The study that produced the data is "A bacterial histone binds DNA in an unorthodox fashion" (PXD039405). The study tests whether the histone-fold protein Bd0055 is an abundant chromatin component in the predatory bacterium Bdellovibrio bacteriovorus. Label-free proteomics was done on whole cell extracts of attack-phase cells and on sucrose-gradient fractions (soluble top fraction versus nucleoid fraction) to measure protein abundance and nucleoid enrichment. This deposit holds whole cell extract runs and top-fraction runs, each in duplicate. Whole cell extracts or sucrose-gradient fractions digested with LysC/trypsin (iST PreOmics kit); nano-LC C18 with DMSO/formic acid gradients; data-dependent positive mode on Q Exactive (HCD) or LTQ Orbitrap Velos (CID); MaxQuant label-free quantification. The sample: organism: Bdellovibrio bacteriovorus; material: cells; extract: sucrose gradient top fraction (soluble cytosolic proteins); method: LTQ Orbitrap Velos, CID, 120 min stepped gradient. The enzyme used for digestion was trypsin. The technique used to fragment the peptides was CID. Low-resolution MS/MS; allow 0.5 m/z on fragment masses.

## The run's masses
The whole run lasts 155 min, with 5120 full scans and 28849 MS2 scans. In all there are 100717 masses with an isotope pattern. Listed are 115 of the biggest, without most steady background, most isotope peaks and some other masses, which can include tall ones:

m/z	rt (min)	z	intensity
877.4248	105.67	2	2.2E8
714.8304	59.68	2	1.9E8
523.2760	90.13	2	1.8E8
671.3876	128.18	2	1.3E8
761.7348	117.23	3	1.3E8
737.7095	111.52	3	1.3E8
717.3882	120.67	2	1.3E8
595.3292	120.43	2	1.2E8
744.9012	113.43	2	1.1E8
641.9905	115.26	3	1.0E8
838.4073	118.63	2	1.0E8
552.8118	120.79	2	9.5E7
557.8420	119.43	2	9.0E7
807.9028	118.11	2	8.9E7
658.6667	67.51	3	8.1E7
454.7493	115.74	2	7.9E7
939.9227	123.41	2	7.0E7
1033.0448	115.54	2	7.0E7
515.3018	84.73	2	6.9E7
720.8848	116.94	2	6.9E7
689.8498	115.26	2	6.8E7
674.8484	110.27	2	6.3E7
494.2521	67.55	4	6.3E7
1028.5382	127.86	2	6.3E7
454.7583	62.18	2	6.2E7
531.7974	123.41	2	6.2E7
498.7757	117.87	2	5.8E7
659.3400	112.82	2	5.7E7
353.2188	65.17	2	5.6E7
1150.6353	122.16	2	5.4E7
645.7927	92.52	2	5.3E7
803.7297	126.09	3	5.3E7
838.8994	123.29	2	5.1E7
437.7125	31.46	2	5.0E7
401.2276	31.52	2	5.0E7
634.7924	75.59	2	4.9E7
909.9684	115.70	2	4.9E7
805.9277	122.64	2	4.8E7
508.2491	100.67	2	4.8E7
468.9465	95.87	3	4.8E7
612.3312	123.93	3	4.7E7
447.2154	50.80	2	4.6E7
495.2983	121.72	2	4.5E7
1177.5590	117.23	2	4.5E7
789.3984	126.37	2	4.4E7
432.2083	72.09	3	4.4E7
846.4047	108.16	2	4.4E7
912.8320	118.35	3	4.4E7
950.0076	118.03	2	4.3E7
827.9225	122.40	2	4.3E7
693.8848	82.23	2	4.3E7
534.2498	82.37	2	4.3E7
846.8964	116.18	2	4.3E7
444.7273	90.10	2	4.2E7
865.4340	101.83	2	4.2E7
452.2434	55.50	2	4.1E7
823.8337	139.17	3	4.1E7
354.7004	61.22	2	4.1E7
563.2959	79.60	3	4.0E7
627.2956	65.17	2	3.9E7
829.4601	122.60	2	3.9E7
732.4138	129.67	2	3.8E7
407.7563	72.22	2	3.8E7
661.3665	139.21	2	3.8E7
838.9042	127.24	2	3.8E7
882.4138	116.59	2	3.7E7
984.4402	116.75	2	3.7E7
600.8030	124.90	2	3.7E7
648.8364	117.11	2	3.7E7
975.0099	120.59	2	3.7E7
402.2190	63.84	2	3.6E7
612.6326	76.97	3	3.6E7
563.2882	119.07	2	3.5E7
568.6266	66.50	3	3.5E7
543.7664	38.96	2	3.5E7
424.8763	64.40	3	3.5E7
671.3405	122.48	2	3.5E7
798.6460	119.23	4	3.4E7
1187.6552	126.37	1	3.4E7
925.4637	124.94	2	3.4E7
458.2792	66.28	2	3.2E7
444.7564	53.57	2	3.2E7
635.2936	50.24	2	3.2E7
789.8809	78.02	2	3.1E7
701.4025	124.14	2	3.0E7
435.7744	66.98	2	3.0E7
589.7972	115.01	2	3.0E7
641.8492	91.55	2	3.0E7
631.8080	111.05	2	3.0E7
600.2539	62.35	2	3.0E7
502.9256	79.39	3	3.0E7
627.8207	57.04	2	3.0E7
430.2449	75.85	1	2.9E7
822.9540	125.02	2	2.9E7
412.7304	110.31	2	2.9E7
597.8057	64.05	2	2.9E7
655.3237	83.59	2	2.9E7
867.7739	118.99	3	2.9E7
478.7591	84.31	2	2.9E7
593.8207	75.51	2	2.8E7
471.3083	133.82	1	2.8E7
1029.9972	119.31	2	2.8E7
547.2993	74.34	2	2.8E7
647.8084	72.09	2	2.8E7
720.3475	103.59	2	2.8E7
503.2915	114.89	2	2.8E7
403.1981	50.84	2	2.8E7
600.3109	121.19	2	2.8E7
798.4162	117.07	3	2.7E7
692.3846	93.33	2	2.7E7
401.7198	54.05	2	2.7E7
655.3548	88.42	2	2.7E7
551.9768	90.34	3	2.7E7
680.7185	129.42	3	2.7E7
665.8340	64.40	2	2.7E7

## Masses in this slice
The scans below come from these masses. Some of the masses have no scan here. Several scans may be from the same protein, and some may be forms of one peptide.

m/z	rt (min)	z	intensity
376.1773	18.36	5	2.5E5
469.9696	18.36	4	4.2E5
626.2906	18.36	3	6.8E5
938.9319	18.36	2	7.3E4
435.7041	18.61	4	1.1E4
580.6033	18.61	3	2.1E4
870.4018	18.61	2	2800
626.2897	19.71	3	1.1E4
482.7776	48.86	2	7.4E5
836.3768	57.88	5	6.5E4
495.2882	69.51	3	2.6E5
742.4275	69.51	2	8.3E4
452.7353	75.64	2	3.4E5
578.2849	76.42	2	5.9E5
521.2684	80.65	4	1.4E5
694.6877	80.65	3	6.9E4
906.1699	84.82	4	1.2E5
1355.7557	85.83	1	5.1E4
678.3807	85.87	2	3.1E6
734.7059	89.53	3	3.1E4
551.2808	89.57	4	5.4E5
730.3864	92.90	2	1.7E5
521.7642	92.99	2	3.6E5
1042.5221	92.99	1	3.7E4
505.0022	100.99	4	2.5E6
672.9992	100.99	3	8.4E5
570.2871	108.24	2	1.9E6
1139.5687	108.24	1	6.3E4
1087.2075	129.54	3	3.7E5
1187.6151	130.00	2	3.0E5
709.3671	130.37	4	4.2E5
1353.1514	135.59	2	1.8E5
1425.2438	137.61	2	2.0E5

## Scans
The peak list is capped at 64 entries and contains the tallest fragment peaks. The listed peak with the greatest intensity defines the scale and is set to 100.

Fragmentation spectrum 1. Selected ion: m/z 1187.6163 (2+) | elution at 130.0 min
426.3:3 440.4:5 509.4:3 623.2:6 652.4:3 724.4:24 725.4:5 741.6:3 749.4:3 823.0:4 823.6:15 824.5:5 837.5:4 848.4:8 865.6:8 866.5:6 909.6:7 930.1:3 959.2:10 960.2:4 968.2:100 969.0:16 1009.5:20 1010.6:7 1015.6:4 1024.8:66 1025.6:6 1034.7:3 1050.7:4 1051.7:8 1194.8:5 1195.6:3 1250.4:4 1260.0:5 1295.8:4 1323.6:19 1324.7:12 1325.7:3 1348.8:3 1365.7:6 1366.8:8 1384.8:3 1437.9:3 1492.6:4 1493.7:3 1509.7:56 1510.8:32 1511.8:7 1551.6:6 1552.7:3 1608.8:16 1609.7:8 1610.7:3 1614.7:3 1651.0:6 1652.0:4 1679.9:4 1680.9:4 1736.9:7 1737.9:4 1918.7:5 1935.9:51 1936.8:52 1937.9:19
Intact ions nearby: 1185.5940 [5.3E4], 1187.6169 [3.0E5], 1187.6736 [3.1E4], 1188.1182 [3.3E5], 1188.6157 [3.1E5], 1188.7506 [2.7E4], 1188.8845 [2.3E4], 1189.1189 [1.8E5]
Top candidate: NVILPTGAVWENAWVTNSAGFK - 0.99
Protein: Putative extracellular serine protease (Bd0376, Q6MQT4)
What each peak is:
b4+	440.4
y6+	623.2
y7+	724.4
y7+ iso1	725.4
b8-NH3+	749.4
y8+	823.6
y8+ iso1	824.5
a9+	837.5
b9-NH3+	848.4
b9+	865.6
y18-H2O++	959.2
y18++	968.2
y9+	1009.5
y9+ iso1	1010.6
y19-H2O++	1015.6
y19++	1024.8
b10-NH3+	1034.7
b10+	1051.7
y11+	1194.8
y11+ iso1	1195.6
y12+	1323.6
y12+ iso1	1324.7
b13-NH3+	1348.8
b13+	1365.7
y13-NH3+	1492.6
y13-NH3+ iso1	1493.7
y13+	1509.7
y13+ iso1	1510.8
y14+	1608.8
y14+ iso1	1609.7
b15+	1651.0
b15+ iso1	1652.0
y15+	1679.9
y15+ iso1	1680.9
y16+	1736.9
y16+ iso1	1737.9

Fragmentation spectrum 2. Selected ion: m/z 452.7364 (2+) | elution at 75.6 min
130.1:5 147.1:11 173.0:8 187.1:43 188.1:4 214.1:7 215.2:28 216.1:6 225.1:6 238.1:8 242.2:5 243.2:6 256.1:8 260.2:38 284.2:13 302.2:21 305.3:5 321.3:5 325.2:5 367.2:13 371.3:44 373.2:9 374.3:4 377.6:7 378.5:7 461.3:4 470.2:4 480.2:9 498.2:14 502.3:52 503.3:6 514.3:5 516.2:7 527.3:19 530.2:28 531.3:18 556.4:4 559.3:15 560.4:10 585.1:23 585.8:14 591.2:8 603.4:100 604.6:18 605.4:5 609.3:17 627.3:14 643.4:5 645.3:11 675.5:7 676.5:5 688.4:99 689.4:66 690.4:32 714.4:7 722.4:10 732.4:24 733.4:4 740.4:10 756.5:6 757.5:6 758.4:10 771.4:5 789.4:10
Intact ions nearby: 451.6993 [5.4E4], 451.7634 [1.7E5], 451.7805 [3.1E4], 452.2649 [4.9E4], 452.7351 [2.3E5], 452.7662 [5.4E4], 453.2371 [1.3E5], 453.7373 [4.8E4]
Top candidate: N[Deamidated]GETLELK - 0.99
Protein: DUF2796 domain-containing protein (Bd1110, Q6MNX0)
What each peak is:
y1-NH3+	130.1
y1+	147.1
b2+	173.0
y2-H2O+	242.2
y2+	260.2
b3-H2O+	284.2
b3+ or y5++	302.2
b5-H2O+	498.2
y4+	502.3
y4+ iso1	503.3
b5+	516.2
y5+	603.4
b6-H2O+	627.3
b6+	645.3
y6-H2O+	714.4
y6+	732.4
y6+ iso1	733.4
b7-H2O+	740.4
b7+	758.4
y7-H2O+	771.4
y7+	789.4

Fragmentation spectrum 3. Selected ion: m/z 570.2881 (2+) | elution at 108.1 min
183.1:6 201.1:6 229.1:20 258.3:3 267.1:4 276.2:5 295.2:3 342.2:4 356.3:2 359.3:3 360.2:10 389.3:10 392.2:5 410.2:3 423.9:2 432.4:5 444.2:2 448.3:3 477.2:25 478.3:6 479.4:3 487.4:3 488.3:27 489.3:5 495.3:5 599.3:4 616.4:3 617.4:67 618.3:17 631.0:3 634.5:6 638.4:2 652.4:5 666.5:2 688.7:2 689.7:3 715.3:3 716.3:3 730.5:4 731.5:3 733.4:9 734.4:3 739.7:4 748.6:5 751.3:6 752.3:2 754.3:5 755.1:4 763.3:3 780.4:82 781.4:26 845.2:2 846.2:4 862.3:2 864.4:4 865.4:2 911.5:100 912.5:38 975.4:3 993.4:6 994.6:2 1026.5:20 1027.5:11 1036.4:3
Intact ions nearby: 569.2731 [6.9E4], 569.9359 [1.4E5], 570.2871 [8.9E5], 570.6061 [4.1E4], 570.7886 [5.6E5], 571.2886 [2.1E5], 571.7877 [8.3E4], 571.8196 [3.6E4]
Top candidate: LDMYEVIEK - 0.99
Protein: DUF2796 domain-containing protein (Bd1110, Q6MNX0)
What each peak is:
a2+	201.1
b2+	229.1
y2+	276.2
b3-H2O+	342.2
b3+	360.2
y3+	389.3
y4+	488.3
y4+ iso1	489.3
y5-H2O+	599.3
y5+	617.4
y5+ iso1	618.3
b5+	652.4
b6-H2O+	733.4
b6-H2O+ iso1	734.4
b6+	751.3
b6+ iso1	752.3
y6+	780.4
y6+ iso1	781.4
b7+	864.4
b7+ iso1	865.4
y7+	911.5
y7+ iso1	912.5
b8-H2O+	975.4
b8+	993.4
b8+ iso1	994.6
y8+	1026.5
y8+ iso1	1027.5

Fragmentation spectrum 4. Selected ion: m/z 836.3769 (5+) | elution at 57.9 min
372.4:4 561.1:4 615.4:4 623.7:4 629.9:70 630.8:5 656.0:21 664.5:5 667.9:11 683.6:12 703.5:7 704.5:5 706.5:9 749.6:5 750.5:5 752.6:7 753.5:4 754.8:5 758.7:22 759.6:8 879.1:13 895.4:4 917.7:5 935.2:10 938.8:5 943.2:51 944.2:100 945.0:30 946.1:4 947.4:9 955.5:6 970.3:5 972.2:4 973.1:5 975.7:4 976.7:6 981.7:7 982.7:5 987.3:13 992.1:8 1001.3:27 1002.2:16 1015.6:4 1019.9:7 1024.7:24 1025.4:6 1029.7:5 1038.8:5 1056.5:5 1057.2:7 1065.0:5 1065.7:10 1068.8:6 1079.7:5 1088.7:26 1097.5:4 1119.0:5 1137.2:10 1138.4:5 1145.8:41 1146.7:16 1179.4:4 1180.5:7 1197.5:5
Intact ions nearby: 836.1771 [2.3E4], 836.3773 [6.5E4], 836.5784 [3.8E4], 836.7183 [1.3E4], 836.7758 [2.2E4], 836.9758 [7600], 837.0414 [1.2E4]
Top candidate: unknown

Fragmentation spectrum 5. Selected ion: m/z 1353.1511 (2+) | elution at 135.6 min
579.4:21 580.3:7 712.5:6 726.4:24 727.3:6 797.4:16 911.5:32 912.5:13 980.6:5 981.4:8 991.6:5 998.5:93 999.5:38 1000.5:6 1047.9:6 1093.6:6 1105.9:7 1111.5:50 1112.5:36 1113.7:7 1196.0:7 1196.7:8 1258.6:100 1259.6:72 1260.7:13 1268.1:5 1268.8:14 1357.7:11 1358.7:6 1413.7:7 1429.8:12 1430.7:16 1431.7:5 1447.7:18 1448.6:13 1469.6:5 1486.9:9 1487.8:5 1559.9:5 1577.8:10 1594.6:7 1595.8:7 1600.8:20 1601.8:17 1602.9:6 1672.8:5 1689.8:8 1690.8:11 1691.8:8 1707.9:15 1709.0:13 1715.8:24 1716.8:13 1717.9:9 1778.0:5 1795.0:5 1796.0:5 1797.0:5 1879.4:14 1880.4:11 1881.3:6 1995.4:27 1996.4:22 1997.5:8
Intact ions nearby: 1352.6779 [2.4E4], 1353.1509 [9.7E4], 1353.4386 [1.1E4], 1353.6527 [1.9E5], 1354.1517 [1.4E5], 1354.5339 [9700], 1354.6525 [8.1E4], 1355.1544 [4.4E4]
Top candidate: NSLLGQVDYDNEVFLSNAFFQER - 0.99
Protein: Putative extracellular serine protease (Bd0376, Q6MQT4)
What each peak is:
y4+	579.4
y4+ iso1	580.3
b7+	712.5
y5+	726.4
y5+ iso1	727.3
y6+	797.4
y7+	911.5
y7+ iso1	912.5
y8-H2O+	980.6
y8-NH3+	981.4
y8+	998.5
y8+ iso1	999.5
y9-H2O+	1093.6
y9+	1111.5
y9+ iso1	1112.5
y20++	1196.0
y10+	1258.6
y10+ iso1	1259.6
y11+	1357.7
y11+ iso1	1358.7
b13-H2O+	1429.8
b13-NH3+	1430.7
b13-NH3+ iso1	1431.7
b13+	1447.7
b13+ iso1	1448.6
y12+	1486.9
y12+ iso1	1487.8
b14-NH3+	1577.8
b14+	1594.6
b14+ iso1	1595.8
y13+	1600.8
y13+ iso1	1601.8
b15-H2O+	1689.8
b15-NH3+	1690.8
b15-NH3+ iso1	1691.8
b15+	1707.9
b15+ iso1	1709.0
y14+	1715.8
y14+ iso1	1716.8
b16-NH3+	1778.0
b16+	1795.0
b16+ iso1	1796.0

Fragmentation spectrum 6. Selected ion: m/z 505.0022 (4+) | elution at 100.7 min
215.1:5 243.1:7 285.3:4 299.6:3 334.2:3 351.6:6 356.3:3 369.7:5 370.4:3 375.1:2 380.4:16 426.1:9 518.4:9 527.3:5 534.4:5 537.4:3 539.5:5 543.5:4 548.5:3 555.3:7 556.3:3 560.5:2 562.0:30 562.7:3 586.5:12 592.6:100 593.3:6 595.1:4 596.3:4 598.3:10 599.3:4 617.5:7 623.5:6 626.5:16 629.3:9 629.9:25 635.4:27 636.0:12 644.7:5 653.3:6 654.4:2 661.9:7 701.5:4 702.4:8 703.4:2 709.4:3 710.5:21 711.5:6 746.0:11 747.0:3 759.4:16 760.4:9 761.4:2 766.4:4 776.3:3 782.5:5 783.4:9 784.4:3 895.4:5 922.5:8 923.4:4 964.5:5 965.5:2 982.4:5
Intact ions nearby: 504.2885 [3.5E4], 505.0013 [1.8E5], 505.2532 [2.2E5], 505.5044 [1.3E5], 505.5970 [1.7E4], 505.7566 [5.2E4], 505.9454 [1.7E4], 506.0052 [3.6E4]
Top candidate: LEFHAPAESIYGFEHAAK - 0.99
Protein: DUF2796 domain-containing protein (Bd1110, Q6MNX0)
What each peak is:
a2+	215.1
b2+	243.1
y7++	380.4
y4+	426.1
y9++	518.4
b4+	527.3
y5+	555.3
y5+ iso1	556.3
y10++	562.0
y16+++	592.6
b5+	598.3
b5+ iso1	599.3
y11++	626.5
b11++	629.9
y17+++	635.4
y12++	661.9
y6+	702.4
y6+ iso1	703.4
y13++	710.5
y14++	746.0
y7+	759.4
y7+ iso1	760.4
b7+	766.4
b8+	895.4
y8+	922.5
y8+ iso1	923.4
b9-H2O+	964.5
b9-H2O+ iso1	965.5
b9+	982.4

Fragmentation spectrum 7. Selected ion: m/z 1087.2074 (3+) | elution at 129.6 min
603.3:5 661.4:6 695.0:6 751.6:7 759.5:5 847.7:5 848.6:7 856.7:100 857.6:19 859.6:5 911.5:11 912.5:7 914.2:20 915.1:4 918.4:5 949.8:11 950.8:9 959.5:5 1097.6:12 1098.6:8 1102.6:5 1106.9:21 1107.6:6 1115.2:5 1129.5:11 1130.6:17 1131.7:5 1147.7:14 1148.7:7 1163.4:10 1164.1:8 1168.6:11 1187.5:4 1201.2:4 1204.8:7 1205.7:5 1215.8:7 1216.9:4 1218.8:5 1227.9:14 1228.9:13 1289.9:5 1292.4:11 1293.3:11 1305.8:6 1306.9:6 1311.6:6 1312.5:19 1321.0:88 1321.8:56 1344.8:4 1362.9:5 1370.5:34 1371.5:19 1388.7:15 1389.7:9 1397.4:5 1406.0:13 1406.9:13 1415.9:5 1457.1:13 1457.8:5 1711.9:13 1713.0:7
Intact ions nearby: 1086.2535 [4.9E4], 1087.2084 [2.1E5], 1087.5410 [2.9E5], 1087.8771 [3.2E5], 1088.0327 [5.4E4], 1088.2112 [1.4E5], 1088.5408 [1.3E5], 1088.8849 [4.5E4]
Top candidate: NSFTAVGEELVGTGADPLLGYAWHINNTGQK - 0.99
Protein: Putative extracellular serine protease (Bd0376, Q6MQT4)
What each peak is:
b6-NH3+	603.3
y6+	661.4
y12++	695.0
y15++	856.7
y8+	911.5
y8+ iso1	912.5
y16++	914.2
b9-NH3+	918.4
y17++	949.8
y9+	1097.6
y9+ iso1	1098.6
y21++	1106.9
b11-H2O+	1129.5
b11-NH3+	1130.6
b11-NH3+ iso1	1131.7
b11+	1147.7
b11+ iso1	1148.7
y22++	1163.4
y10+	1168.6
b12-NH3+	1187.5
y23++	1227.9
y24++	1292.4
b13+	1305.8
b13+ iso1	1306.9
y25++	1321.0
y26++	1370.5
y12+	1388.7
y12+ iso1	1389.7
y27++	1406.0
y15+	1711.9
y15+ iso1	1713.0

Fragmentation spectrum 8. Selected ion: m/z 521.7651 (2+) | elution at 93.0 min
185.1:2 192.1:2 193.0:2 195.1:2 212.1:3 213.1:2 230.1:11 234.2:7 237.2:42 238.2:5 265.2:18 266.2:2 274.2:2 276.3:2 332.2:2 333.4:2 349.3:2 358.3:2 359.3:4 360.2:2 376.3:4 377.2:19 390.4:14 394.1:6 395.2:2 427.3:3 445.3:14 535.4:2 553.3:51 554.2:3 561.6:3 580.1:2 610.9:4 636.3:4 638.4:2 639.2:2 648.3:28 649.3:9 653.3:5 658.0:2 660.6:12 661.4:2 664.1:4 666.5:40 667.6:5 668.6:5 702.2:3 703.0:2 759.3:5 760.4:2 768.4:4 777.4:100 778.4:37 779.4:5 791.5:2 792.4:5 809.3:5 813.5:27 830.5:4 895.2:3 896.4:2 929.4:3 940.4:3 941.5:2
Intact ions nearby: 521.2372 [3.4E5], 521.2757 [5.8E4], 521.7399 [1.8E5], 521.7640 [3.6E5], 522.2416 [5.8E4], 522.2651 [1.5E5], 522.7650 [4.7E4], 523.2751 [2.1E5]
Top candidate: DNFLYGVSK - 0.99
Protein: Putative extracellular serine protease (Bd0376, Q6MQT4)
What each peak is:
b2-H2O+	212.1
b2+	230.1
y2+	234.2
b3-H2O+	359.3
b3+	377.2
y4+	390.4
y5+	553.3
y5+ iso1	554.2
b5-NH3+	636.3
y6-H2O+	648.3
y6-H2O+ iso1	649.3
b5+	653.3
y6+	666.5
y6+ iso1	667.6
b7-H2O+	791.5
b7-NH3+	792.4
b7+	809.3
y7+	813.5

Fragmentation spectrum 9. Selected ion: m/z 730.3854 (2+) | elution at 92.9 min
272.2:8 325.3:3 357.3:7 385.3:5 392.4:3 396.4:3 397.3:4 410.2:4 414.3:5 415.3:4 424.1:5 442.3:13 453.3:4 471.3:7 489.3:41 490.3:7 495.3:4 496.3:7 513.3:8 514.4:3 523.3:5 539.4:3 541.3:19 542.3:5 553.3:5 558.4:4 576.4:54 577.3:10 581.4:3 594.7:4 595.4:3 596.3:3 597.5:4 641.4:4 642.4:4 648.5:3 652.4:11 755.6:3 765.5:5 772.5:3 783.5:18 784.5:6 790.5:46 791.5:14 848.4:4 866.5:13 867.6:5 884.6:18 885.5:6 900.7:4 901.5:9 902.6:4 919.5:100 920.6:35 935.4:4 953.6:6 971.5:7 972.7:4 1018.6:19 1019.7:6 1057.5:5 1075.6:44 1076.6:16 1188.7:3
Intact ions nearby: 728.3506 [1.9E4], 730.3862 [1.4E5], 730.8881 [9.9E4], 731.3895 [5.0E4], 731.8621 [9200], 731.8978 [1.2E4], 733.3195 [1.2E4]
Top candidate: VGDLGVELTSPSGTK - 0.99
Protein: Putative extracellular serine protease (Bd0376, Q6MQT4)
What each peak is:
b3+	272.2
a4+	357.3
b4+	385.3
y4+	392.4
a5+	414.3
b5+	442.3
y5-H2O+	471.3
y5+	489.3
y5+ iso1	490.3
a6+	513.3
b6-H2O+	523.3
b6+	541.3
b6+ iso1	542.3
y6-H2O+	558.4
y6+	576.4
y6+ iso1	577.3
a7+	642.4
b7-H2O+ or y13++	652.4
b8-H2O+	765.5
y8-H2O+	772.5
b8+	783.5
b8+ iso1	784.5
y8+	790.5
y8+ iso1	791.5
b9-H2O+	866.5
b9-H2O+ iso1	867.6
b9+	884.6
b9+ iso1	885.5
y9-H2O+	901.5
y9+	919.5
y9+ iso1	920.6
b10-H2O+	953.6
b10+	971.5
b10+ iso1	972.7
y10+	1018.6
y10+ iso1	1019.7
y11-H2O+	1057.5
y11+	1075.6
y11+ iso1	1076.6
y12+	1188.7

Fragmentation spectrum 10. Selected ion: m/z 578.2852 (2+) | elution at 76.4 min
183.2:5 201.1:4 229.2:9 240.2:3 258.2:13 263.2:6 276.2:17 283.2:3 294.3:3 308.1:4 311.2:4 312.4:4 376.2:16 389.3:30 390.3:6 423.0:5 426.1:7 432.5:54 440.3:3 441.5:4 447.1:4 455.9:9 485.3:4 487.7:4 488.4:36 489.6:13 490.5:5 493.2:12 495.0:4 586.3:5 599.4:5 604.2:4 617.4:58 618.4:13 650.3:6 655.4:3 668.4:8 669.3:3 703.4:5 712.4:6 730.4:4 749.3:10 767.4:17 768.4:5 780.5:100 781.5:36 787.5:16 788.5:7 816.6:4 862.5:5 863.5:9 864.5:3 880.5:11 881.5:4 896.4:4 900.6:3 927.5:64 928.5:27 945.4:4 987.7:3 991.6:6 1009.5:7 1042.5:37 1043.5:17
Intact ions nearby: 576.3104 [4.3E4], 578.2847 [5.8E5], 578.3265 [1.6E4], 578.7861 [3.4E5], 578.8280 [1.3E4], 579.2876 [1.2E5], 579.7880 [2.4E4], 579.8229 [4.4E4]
Relative to scan 3, this peptide measures about 15.99 Da heavier. Shared peaks include that scan's b2+, y2+, y3+, y4+, y5+ and y6+. Shifted by that mass: scan 3's b3+ to 376.2, b5+ to 668.4, b6+ to 767.4, b7+ to 880.5, b8+ to 1009.5.
Top candidate: LDM[Oxidation]YEVIEK - 0.99
Protein: DUF2796 domain-containing protein (Bd1110, Q6MNX0)
What each peak is:
a2+	201.1
b2+	229.2
y2-H2O+	258.2
y2+	276.2
b3+	376.2
y3+	389.3
y3+ iso1	390.3
y4+	488.4
y4+ iso1	489.6
y5-H2O+	599.4
y5+	617.4
y5+ iso1	618.4
b5-H2O+	650.3
b5+	668.4
b5+ iso1	669.3
b6-H2O+	749.3
b6+	767.4
b6+ iso1	768.4
y6+	780.5
y6+ iso1	781.5
b7-H2O+	862.5
b7-NH3+	863.5
b7-NH3+ iso1	864.5
b7+	880.5
b7+ iso1	881.5
y7+	927.5
y7+ iso1	928.5
b8-H2O+	991.6
b8+	1009.5
y8+	1042.5
y8+ iso1	1043.5

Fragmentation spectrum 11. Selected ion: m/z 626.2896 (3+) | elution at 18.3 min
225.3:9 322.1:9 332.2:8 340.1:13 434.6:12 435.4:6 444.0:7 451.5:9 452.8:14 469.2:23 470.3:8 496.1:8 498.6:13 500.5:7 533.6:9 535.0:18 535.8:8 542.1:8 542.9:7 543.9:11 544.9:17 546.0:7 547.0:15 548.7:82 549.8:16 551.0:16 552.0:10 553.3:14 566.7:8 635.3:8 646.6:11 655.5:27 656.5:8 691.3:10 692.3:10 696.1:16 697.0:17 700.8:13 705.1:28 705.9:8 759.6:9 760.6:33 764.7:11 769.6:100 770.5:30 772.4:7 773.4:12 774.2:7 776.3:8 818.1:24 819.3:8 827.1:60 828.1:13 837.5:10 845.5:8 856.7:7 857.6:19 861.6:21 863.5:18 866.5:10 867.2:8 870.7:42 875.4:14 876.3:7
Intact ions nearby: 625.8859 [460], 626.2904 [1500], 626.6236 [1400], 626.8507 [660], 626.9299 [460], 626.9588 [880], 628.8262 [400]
Top candidate: HSDHSAHNQSAHVHGAGK - 0.99
Protein: DUF2796 domain-containing protein (Bd1110, Q6MNX0)
What each peak is:
b3-H2O+	322.1
y4+	332.2
b3+	340.1
y5+	469.2
y5+ iso1	470.3
y10++	496.1
y11++	553.3
b6+	635.3
b12++	655.5
y14++	700.8
b13++ or y7+	705.1
y15-H2O++	760.6
y15++	769.6
b7+	772.4
b14++	773.4
y8+	776.3
y16++	827.1
b16++	837.5
y9+	863.5
y17++	870.7

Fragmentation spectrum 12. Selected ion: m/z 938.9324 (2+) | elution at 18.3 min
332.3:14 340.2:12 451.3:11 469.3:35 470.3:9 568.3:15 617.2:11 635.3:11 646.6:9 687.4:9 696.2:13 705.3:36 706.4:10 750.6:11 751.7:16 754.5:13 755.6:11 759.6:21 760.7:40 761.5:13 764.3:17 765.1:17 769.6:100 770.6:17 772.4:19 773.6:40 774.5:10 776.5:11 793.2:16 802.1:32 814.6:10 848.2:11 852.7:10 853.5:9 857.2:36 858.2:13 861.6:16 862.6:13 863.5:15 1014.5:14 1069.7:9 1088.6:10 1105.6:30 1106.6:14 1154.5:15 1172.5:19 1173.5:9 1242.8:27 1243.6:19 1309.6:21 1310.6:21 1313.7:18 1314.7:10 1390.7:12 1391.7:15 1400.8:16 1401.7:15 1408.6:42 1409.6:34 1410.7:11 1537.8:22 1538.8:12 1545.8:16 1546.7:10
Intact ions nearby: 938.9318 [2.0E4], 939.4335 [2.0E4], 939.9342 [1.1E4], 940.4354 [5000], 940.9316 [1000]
The same neutral mass as scan 11, at another charge and at about the same time. Shared peaks include that scan's b6+, b7+, b14++, y4+, y5+, y8+, y9+ and y15++.
Top candidate: HSDHSAHNQSAHVHGAGK - 0.99
Protein: DUF2796 domain-containing protein (Bd1110, Q6MNX0)
What each peak is:
y4+	332.3
b3+	340.2
y5-H2O+	451.3
y5+	469.3
y5+ iso1	470.3
y6+	568.3
b6-H2O+	617.2
b6+	635.3
y7-H2O+	687.4
y7+	705.3
y7+ iso1	706.4
y15-H2O++	760.7
y15++	769.6
b7+	772.4
b14++	773.6
y8+	776.5
b15++	802.1
y9+	863.5
b9+	1014.5
y11-NH3+	1088.6
y11+	1105.6
y11+ iso1	1106.6
b11-H2O+	1154.5
b11+	1172.5
b11+ iso1	1173.5
y12+	1242.8
y12+ iso1	1243.6
b12+	1309.6
b12+ iso1	1310.6
y13+	1313.7
y13+ iso1	1314.7
b13-H2O+	1390.7
b13-NH3+	1391.7
y14+	1400.8
y14+ iso1	1401.7
b13+	1408.6
b13+ iso1	1409.6
y15+	1537.8
y15+ iso1	1538.8
b14+	1545.8
b14+ iso1	1546.7

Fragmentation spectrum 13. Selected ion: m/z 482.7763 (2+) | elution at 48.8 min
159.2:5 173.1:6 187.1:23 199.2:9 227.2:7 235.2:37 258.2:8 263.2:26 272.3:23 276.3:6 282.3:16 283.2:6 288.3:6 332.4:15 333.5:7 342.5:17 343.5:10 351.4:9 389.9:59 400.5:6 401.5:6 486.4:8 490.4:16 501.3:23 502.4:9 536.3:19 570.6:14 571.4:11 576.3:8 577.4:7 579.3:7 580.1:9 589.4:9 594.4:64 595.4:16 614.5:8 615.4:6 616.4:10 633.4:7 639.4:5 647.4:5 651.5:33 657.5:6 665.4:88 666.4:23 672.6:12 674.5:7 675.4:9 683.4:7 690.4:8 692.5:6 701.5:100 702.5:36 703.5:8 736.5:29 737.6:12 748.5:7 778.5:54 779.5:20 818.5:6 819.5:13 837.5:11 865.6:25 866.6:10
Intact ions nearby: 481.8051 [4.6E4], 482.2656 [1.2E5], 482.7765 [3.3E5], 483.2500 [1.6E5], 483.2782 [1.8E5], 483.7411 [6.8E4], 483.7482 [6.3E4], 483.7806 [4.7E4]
Top candidate: VSLAFDGKK - 0.99
Protein: DUF2796 domain-containing protein (Bd1110, Q6MNX0)
What each peak is:
a2+	159.2
b2+	187.1
y2-NH3+	258.2
a3+	272.3
b3-H2O+	282.3
y3+	332.4
y7++	389.9
a5+	490.4
y5-H2O+	576.3
y5+	594.4
y5+ iso1	595.4
b6+	633.4
y6-H2O+	647.4
y6+	665.4
y6+ iso1	666.4
b7+	690.4
y7+	778.5
y7+ iso1	779.5
b8+	818.5
y8+	865.6
y8+ iso1	866.6

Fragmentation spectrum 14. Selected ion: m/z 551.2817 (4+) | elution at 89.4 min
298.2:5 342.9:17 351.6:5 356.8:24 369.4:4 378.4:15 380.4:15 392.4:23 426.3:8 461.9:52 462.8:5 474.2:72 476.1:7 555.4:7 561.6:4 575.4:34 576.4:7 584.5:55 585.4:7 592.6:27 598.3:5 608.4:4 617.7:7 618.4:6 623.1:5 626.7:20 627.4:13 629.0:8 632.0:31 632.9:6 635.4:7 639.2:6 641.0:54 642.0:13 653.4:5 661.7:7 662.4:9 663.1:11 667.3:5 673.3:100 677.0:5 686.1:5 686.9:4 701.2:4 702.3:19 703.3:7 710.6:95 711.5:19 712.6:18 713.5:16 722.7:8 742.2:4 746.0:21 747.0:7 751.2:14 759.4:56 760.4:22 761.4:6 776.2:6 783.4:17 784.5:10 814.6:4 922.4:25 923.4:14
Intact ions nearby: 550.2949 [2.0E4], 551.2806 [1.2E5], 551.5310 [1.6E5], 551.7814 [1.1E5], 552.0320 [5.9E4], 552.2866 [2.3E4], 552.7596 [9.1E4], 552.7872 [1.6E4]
Against scan 6, this peptide measures about 185.12 Da heavier. Recurring here: that scan's y6+, y7+, y7++, y8+, y11++, y13++, y14++ and y16+++. Moved by the same mass, divided by the ion's charge: scan 6's b5+ to 783.4 (b7+ here), b11++ to 722.7 (b13++ here).
Top candidate: GKLEFHAPAESIYGFEHAAK - 0.99
Protein: DUF2796 domain-containing protein (Bd1110, Q6MNX0)
What each peak is:
b6++	356.8
y7++	380.4
b7++	392.4
y4+	426.3
y8++	461.9
y13+++	474.2
y5+	555.4
b5+	575.4
b5+ iso1	576.4
b11++	584.5
y16+++	592.6
y11++	626.7
b12-H2O++	632.0
b12++	641.0
y18+++	673.3
y6+	702.3
y6+ iso1	703.3
y13++	710.6
b13++	722.7
y14++	746.0
b14++	751.2
y7+	759.4
y7+ iso1	760.4
b7+	783.4
b7+ iso1	784.5
y15++	814.6
y8+	922.4
y8+ iso1	923.4

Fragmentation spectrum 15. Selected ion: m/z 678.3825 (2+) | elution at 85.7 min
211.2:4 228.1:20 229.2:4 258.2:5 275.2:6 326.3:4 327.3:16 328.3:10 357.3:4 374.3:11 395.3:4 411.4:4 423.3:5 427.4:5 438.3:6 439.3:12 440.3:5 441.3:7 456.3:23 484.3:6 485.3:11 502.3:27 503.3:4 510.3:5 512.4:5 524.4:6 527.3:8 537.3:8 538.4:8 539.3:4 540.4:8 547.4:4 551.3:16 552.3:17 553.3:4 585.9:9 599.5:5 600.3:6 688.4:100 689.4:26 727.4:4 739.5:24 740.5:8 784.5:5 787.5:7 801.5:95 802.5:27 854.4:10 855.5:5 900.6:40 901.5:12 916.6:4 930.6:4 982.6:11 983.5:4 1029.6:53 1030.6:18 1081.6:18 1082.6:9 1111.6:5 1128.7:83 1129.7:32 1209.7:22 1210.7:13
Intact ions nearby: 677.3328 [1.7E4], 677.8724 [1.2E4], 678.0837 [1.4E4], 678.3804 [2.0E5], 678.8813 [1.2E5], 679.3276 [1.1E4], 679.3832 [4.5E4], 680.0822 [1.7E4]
Top candidate: VQVEVLADQVQK - 0.99
Protein: DUF2796 domain-containing protein (Bd1110, Q6MNX0)
What each peak is:
b2-NH3+	211.2
b2+	228.1
y2-NH3+	258.2
y2+	275.2
b3+	327.3
y3-NH3+	357.3
y3+	374.3
b4-H2O+	438.3
b4-NH3+	439.3
b4+	456.3
y4-H2O+	484.3
y4-NH3+	485.3
y4+	502.3
y4+ iso1	503.3
a5+	527.3
b5-H2O+	537.3
b5-NH3+	538.4
b5-NH3+ iso1	539.3
y5-NH3+	600.3
y6+	688.4
y6+ iso1	689.4
b7+	739.5
b7+ iso1	740.5
y7-NH3+	784.5
y7+	801.5
y7+ iso1	802.5
b8+	854.4
b8+ iso1	855.5
y8+	900.6
y8+ iso1	901.5
b9+	982.6
b9+ iso1	983.5
y9+	1029.6
y9+ iso1	1030.6
b10+	1081.6
b10+ iso1	1082.6
y10-NH3+	1111.6
y10+	1128.7
y10+ iso1	1129.7
b11+	1209.7
b11+ iso1	1210.7

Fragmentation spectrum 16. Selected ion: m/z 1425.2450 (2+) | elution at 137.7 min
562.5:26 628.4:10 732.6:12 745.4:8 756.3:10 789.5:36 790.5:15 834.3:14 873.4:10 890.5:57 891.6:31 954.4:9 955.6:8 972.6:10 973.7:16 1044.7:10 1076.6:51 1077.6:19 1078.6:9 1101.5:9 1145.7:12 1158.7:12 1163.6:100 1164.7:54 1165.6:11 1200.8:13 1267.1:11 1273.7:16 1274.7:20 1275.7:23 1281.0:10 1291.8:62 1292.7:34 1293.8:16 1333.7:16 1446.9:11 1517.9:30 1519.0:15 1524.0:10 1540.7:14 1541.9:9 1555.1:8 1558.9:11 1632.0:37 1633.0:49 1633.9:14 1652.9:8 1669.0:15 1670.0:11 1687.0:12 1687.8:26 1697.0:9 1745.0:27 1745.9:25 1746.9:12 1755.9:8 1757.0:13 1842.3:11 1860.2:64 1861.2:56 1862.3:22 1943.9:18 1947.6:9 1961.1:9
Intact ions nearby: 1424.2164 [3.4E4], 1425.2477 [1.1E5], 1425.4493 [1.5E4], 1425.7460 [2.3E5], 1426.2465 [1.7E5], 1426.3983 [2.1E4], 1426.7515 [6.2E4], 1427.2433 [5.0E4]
Top candidate: VFATDAGTAGVDLNLLQSWTGGLTGSGIK - 0.99
Protein: Putative extracellular serine protease (Bd0376, Q6MQT4)
What each peak is:
y6+	562.5
y8+	732.6
b8-H2O+	745.4
y9+	789.5
y9+ iso1	790.5
y10+	890.5
b11-H2O+	972.6
y11+	1076.6
y12-H2O+	1145.7
y24++	1158.7
y12+	1163.6
y12+ iso1	1164.7
y13-H2O+	1273.7
y13-NH3+	1274.7
y13+	1291.8
y13+ iso1	1292.7
y15+	1517.9
y15+ iso1	1519.0
b16+	1558.9
y16+	1632.0
b17-H2O+	1669.0
b17-H2O+ iso1	1670.0
b17+	1687.0
y17+	1745.0
y17+ iso1	1745.9
b18-H2O+	1755.9
b18-NH3+	1757.0
y18+	1860.2
y18+ iso1	1861.2

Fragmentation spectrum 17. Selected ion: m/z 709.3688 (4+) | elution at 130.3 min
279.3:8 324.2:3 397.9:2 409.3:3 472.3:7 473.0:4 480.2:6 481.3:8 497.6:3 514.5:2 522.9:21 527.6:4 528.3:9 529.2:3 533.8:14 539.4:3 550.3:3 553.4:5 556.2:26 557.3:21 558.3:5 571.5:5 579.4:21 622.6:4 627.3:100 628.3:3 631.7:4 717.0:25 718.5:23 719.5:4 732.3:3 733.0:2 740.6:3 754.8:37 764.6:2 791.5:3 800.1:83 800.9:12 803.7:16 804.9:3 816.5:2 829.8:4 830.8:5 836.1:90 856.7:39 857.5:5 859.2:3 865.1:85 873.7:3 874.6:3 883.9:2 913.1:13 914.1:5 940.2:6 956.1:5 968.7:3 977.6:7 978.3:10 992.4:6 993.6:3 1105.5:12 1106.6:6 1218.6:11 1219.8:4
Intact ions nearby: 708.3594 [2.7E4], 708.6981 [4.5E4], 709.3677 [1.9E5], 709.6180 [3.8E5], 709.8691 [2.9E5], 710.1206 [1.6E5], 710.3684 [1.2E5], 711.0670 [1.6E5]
Top candidate: unassigned

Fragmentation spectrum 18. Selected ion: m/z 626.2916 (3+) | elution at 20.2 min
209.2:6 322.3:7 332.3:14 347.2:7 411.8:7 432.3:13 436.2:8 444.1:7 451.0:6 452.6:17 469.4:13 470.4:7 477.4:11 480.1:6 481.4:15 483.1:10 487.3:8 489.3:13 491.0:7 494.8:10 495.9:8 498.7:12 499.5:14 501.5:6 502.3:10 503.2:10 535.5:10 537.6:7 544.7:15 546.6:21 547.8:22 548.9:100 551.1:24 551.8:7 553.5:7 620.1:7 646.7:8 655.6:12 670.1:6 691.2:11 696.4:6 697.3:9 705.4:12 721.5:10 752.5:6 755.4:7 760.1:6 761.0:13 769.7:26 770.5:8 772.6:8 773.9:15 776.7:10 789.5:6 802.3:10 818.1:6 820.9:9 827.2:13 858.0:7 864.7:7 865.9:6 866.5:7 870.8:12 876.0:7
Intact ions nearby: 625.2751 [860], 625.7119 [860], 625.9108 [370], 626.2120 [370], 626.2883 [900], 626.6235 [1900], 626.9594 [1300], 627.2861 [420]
The same neutral mass as scan 12, at another charge, but 2 min later. Recurring here: that scan's b7+, b15++, y4+, y5+, y7+, y8+ and y15++.
Top candidate: HSDHSAHNQSAHVHGAGK - 0.99
Protein: DUF2796 domain-containing protein (Bd1110, Q6MNX0)
What each peak is:
b3-H2O+	322.3
y4+	332.3
y9++	432.3
y5+	469.4
b4+	477.4
y11++	553.5
b12++	655.6
y7+	705.4
y15++	769.7
b7+	772.6
y8+	776.7
b15++	802.3
y16++	827.2
y17++	870.8

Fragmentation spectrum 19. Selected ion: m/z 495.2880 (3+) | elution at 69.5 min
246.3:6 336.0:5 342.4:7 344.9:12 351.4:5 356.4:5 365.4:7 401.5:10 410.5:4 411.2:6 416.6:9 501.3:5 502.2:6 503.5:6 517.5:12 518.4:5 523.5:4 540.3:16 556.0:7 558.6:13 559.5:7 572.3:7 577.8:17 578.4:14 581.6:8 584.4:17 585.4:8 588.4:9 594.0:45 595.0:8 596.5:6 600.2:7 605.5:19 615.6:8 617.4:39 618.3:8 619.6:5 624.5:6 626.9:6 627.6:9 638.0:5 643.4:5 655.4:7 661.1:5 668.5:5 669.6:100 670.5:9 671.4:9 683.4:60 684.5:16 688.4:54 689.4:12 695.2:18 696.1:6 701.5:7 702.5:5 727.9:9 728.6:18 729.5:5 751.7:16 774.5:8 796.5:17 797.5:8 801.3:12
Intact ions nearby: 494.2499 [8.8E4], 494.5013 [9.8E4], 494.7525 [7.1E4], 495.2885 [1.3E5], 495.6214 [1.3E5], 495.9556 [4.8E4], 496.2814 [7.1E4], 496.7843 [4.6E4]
Relative to scan 15, the neutral mass is about 128.09 Da heavier. Shared peaks include that scan's y4+, y6+ and y7+. Shifted by that mass: scan 15's b4+ to 584.4 (b5+ here).
Top candidate: KVQVEVLADQVQK - 0.99
Protein: DUF2796 domain-containing protein (Bd1110, Q6MNX0)
What each peak is:
b6++	342.4
y6++	344.9
y7++	401.5
y4+	502.2
b5+	584.4
b5+ iso1	585.4
b11++	605.5
y5+	617.4
y5+ iso1	618.3
b12++	669.6
b6+	683.4
b6+ iso1	684.5
y6+	688.4
y6+ iso1	689.4
b7+	796.5
b7+ iso1	797.5
y7+	801.3

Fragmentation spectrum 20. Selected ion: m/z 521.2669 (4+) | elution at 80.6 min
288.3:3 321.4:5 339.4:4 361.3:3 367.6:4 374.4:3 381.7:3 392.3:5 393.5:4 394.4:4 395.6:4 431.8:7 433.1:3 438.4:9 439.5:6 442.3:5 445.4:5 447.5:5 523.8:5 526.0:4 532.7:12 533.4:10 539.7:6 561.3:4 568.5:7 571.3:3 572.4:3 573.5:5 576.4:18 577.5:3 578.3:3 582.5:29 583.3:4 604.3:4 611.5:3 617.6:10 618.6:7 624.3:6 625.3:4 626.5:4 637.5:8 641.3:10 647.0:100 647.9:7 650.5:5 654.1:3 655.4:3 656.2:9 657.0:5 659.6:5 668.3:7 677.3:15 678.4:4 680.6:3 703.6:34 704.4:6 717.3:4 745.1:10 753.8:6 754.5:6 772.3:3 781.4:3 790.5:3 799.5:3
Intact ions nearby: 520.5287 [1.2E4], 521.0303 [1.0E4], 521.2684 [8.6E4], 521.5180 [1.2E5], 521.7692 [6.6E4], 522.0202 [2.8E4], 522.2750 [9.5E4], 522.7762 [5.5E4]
Top candidate: VDHDRVGDLGVELTSPSGTK - 0.99
Protein: Putative extracellular serine protease (Bd0376, Q6MQT4)
What each peak is:
y4+	392.3
b10++	532.7
y6+	576.4
y6+ iso1	577.5
b11++	582.5
b12++	647.0
y7+	677.3
y7+ iso1	678.4
b13++	703.6
b14-H2O++	745.1

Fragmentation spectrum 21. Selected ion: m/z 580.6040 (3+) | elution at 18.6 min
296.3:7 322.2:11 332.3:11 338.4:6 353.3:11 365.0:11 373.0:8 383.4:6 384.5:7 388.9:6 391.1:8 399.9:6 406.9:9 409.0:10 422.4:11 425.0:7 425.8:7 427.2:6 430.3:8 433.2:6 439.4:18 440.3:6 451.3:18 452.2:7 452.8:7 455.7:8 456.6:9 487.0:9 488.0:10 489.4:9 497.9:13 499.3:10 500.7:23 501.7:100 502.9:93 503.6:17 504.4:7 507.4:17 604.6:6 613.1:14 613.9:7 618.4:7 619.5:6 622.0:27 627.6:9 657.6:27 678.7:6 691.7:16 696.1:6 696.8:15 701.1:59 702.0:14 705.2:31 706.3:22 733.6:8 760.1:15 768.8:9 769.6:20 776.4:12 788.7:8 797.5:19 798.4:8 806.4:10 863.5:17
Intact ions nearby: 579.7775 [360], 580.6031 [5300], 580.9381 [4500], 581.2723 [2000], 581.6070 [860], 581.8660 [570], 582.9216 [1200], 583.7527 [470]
Relative to scan 11, the neutral mass is about 137.06 Da lighter. Recurring here: scan 11's y4+, y8+, y9+, y14++ and y15++. Shifted by that mass, divided by the ion's charge: that scan's b16++ to 768.8 (b15++ here).
Top candidate: SDHSAHNQSAHVHGAGK - 0.99
Protein: DUF2796 domain-containing protein (Bd1110, Q6MNX0)
What each peak is:
y4+	332.3
y8++	388.9
b4+	427.2
b8++	439.4
y12++	622.0
y13++	657.6
y14++	701.1
y7+	705.2
b14++	733.6
b15++	768.8
y15++	769.6
y8+	776.4
b16++	797.5
y9+	863.5

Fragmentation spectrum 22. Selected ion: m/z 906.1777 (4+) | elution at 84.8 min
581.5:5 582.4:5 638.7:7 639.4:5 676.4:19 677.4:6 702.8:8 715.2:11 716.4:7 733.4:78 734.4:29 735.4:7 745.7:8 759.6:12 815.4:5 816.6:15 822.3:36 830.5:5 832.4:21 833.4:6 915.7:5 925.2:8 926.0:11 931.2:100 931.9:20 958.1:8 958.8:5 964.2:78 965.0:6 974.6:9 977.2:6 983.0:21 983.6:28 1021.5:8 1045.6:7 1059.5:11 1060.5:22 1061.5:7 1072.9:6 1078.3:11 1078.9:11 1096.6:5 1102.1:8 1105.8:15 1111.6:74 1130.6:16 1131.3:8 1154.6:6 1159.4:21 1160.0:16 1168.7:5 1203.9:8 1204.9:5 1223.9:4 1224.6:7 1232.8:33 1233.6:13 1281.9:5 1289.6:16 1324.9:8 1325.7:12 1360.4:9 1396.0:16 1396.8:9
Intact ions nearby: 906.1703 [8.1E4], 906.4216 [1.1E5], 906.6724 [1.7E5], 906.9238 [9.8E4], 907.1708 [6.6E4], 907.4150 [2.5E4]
Top candidate: NYHTSGTNNAPPNSADDNHGTAVAGLAAAVGDNGVGSK - 0.90
Protein: Putative extracellular serine protease (Bd0376, Q6MQT4)
What each peak is:
y7+	676.4
y7+ iso1	677.4
y8+	733.4
y8+ iso1	734.4
y9-NH3+	815.4
b25+++	822.3
y9+	832.4
y9+ iso1	833.4
b29+++	931.2
b30+++	964.2
y11+	974.6
y12+	1045.6
b33+++	1059.5
b10+	1060.5
b10+ iso1	1061.5
b34+++	1078.3
b35+++	1111.6
b36+++	1130.6
b37+++ or b23-H2O++	1159.4
b23++	1168.7
b25++	1232.8
y28++	1281.9
b27++	1324.9
b28++	1360.4
b29++	1396.0

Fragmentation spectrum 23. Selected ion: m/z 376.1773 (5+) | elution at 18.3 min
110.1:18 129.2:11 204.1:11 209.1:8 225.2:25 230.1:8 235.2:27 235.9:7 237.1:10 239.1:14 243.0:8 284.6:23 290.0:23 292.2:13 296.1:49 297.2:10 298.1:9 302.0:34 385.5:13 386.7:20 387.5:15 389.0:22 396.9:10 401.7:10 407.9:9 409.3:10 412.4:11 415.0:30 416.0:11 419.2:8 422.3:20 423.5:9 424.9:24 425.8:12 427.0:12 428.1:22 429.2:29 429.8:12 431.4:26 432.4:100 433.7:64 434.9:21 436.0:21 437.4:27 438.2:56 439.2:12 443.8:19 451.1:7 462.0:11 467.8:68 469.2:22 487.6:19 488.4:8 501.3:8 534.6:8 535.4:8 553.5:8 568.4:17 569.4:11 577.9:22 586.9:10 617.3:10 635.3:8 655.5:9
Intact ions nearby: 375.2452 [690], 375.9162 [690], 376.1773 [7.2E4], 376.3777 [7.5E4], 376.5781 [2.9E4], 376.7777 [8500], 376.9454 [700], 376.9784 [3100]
Same neutral mass as scan 12, in a different charge state and at about the same time. Recurring here: scan 12's b6+, y5+ and y6+.
Top candidate: HSDHSAHNQSAHVHGAGK - 0.99
Protein: DUF2796 domain-containing protein (Bd1110, Q6MNX0)
What each peak is:
imm. H	110.1
y2+	204.1
b2+	225.2
y12+++	415.0
y9++	432.4
b8++	443.8
y5-H2O+	451.1
y14+++	467.8
y5+	469.2
y11++	553.5
y6+	568.4
b11++	586.9
b6-H2O+	617.3
b6+	635.3
b12++	655.5

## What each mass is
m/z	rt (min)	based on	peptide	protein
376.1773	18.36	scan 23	HSDHSAHNQSAHVHGAGK	DUF2796 domain-containing protein (Q6MNX0)
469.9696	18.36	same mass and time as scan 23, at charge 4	HSDHSAHNQSAHVHGAGK	DUF2796 domain-containing protein (Q6MNX0)
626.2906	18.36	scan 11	HSDHSAHNQSAHVHGAGK	DUF2796 domain-containing protein (Q6MNX0)
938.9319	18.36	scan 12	HSDHSAHNQSAHVHGAGK	DUF2796 domain-containing protein (Q6MNX0)
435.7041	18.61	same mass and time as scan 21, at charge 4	SDHSAHNQSAHVHGAGK	DUF2796 domain-containing protein (Q6MNX0)
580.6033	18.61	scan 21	SDHSAHNQSAHVHGAGK	DUF2796 domain-containing protein (Q6MNX0)
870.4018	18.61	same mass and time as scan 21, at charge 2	SDHSAHNQSAHVHGAGK	DUF2796 domain-containing protein (Q6MNX0)
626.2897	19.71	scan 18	HSDHSAHNQSAHVHGAGK	DUF2796 domain-containing protein (Q6MNX0)
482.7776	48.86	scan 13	VSLAFDGKK	DUF2796 domain-containing protein (Q6MNX0)
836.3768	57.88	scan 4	unlabelled	-
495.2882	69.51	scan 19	KVQVEVLADQVQK	DUF2796 domain-containing protein (Q6MNX0)
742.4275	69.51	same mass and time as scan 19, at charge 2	KVQVEVLADQVQK	DUF2796 domain-containing protein (Q6MNX0)
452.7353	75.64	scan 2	N[Deamidated]GETLELK	DUF2796 domain-containing protein (Q6MNX0)
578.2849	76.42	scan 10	LDM[Oxidation]YEVIEK	DUF2796 domain-containing protein (Q6MNX0)
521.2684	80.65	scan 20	VDHDRVGDLGVELTSPSGTK	Putative extracellular serine protease (Q6MQT4)
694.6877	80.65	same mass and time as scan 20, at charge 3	VDHDRVGDLGVELTSPSGTK	Putative extracellular serine protease (Q6MQT4)
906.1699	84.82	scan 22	NYHTSGTNNAPPNSADDNHGTAVAGLAAAVGDNGVGSK	Putative extracellular serine protease (Q6MQT4)
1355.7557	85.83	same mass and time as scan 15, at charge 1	VQVEVLADQVQK	DUF2796 domain-containing protein (Q6MNX0)
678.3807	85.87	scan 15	VQVEVLADQVQK	DUF2796 domain-containing protein (Q6MNX0)
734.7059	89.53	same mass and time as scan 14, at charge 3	GKLEFHAPAESIYGFEHAAK	DUF2796 domain-containing protein (Q6MNX0)
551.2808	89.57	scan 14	GKLEFHAPAESIYGFEHAAK	DUF2796 domain-containing protein (Q6MNX0)
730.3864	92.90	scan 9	VGDLGVELTSPSGTK	Putative extracellular serine protease (Q6MQT4)
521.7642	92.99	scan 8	DNFLYGVSK	Putative extracellular serine protease (Q6MQT4)
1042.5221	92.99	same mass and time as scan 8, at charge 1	DNFLYGVSK	Putative extracellular serine protease (Q6MQT4)
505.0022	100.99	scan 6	LEFHAPAESIYGFEHAAK	DUF2796 domain-containing protein (Q6MNX0)
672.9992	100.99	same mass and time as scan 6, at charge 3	LEFHAPAESIYGFEHAAK	DUF2796 domain-containing protein (Q6MNX0)
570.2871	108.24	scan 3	LDMYEVIEK	DUF2796 domain-containing protein (Q6MNX0)
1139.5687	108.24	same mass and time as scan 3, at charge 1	LDMYEVIEK	DUF2796 domain-containing protein (Q6MNX0)
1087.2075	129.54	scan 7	NSFTAVGEELVGTGADPLLGYAWHINNTGQK	Putative extracellular serine protease (Q6MQT4)
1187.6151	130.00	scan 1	NVILPTGAVWENAWVTNSAGFK	Putative extracellular serine protease (Q6MQT4)
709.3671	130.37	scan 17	unlabelled	-
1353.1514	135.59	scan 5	NSLLGQVDYDNEVFLSNAFFQER	Putative extracellular serine protease (Q6MQT4)
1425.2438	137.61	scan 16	VFATDAGTAGVDLNLLQSWTGGLTGSGIK	Putative extracellular serine protease (Q6MQT4)

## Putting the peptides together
- Scans 1, 5, 7, 8, 9, 16, 20 and 22: 8 peptides of Putative extracellular serine protease (Bd0376, Q6MQT4). These scans cover residues 22-81, 98-144, 391-412, 485-504 and 512-534 of its 565 residues.
- Scans 2, 3, 6, 10, 11, 12, 13, 14, 15, 18, 19, 21 and 23: 9 peptides of DUF2796 domain-containing protein (Bd1110, Q6MNX0). These scans cover residues 14-60, 95-103, 139-151 and 158-165 of its 165 residues.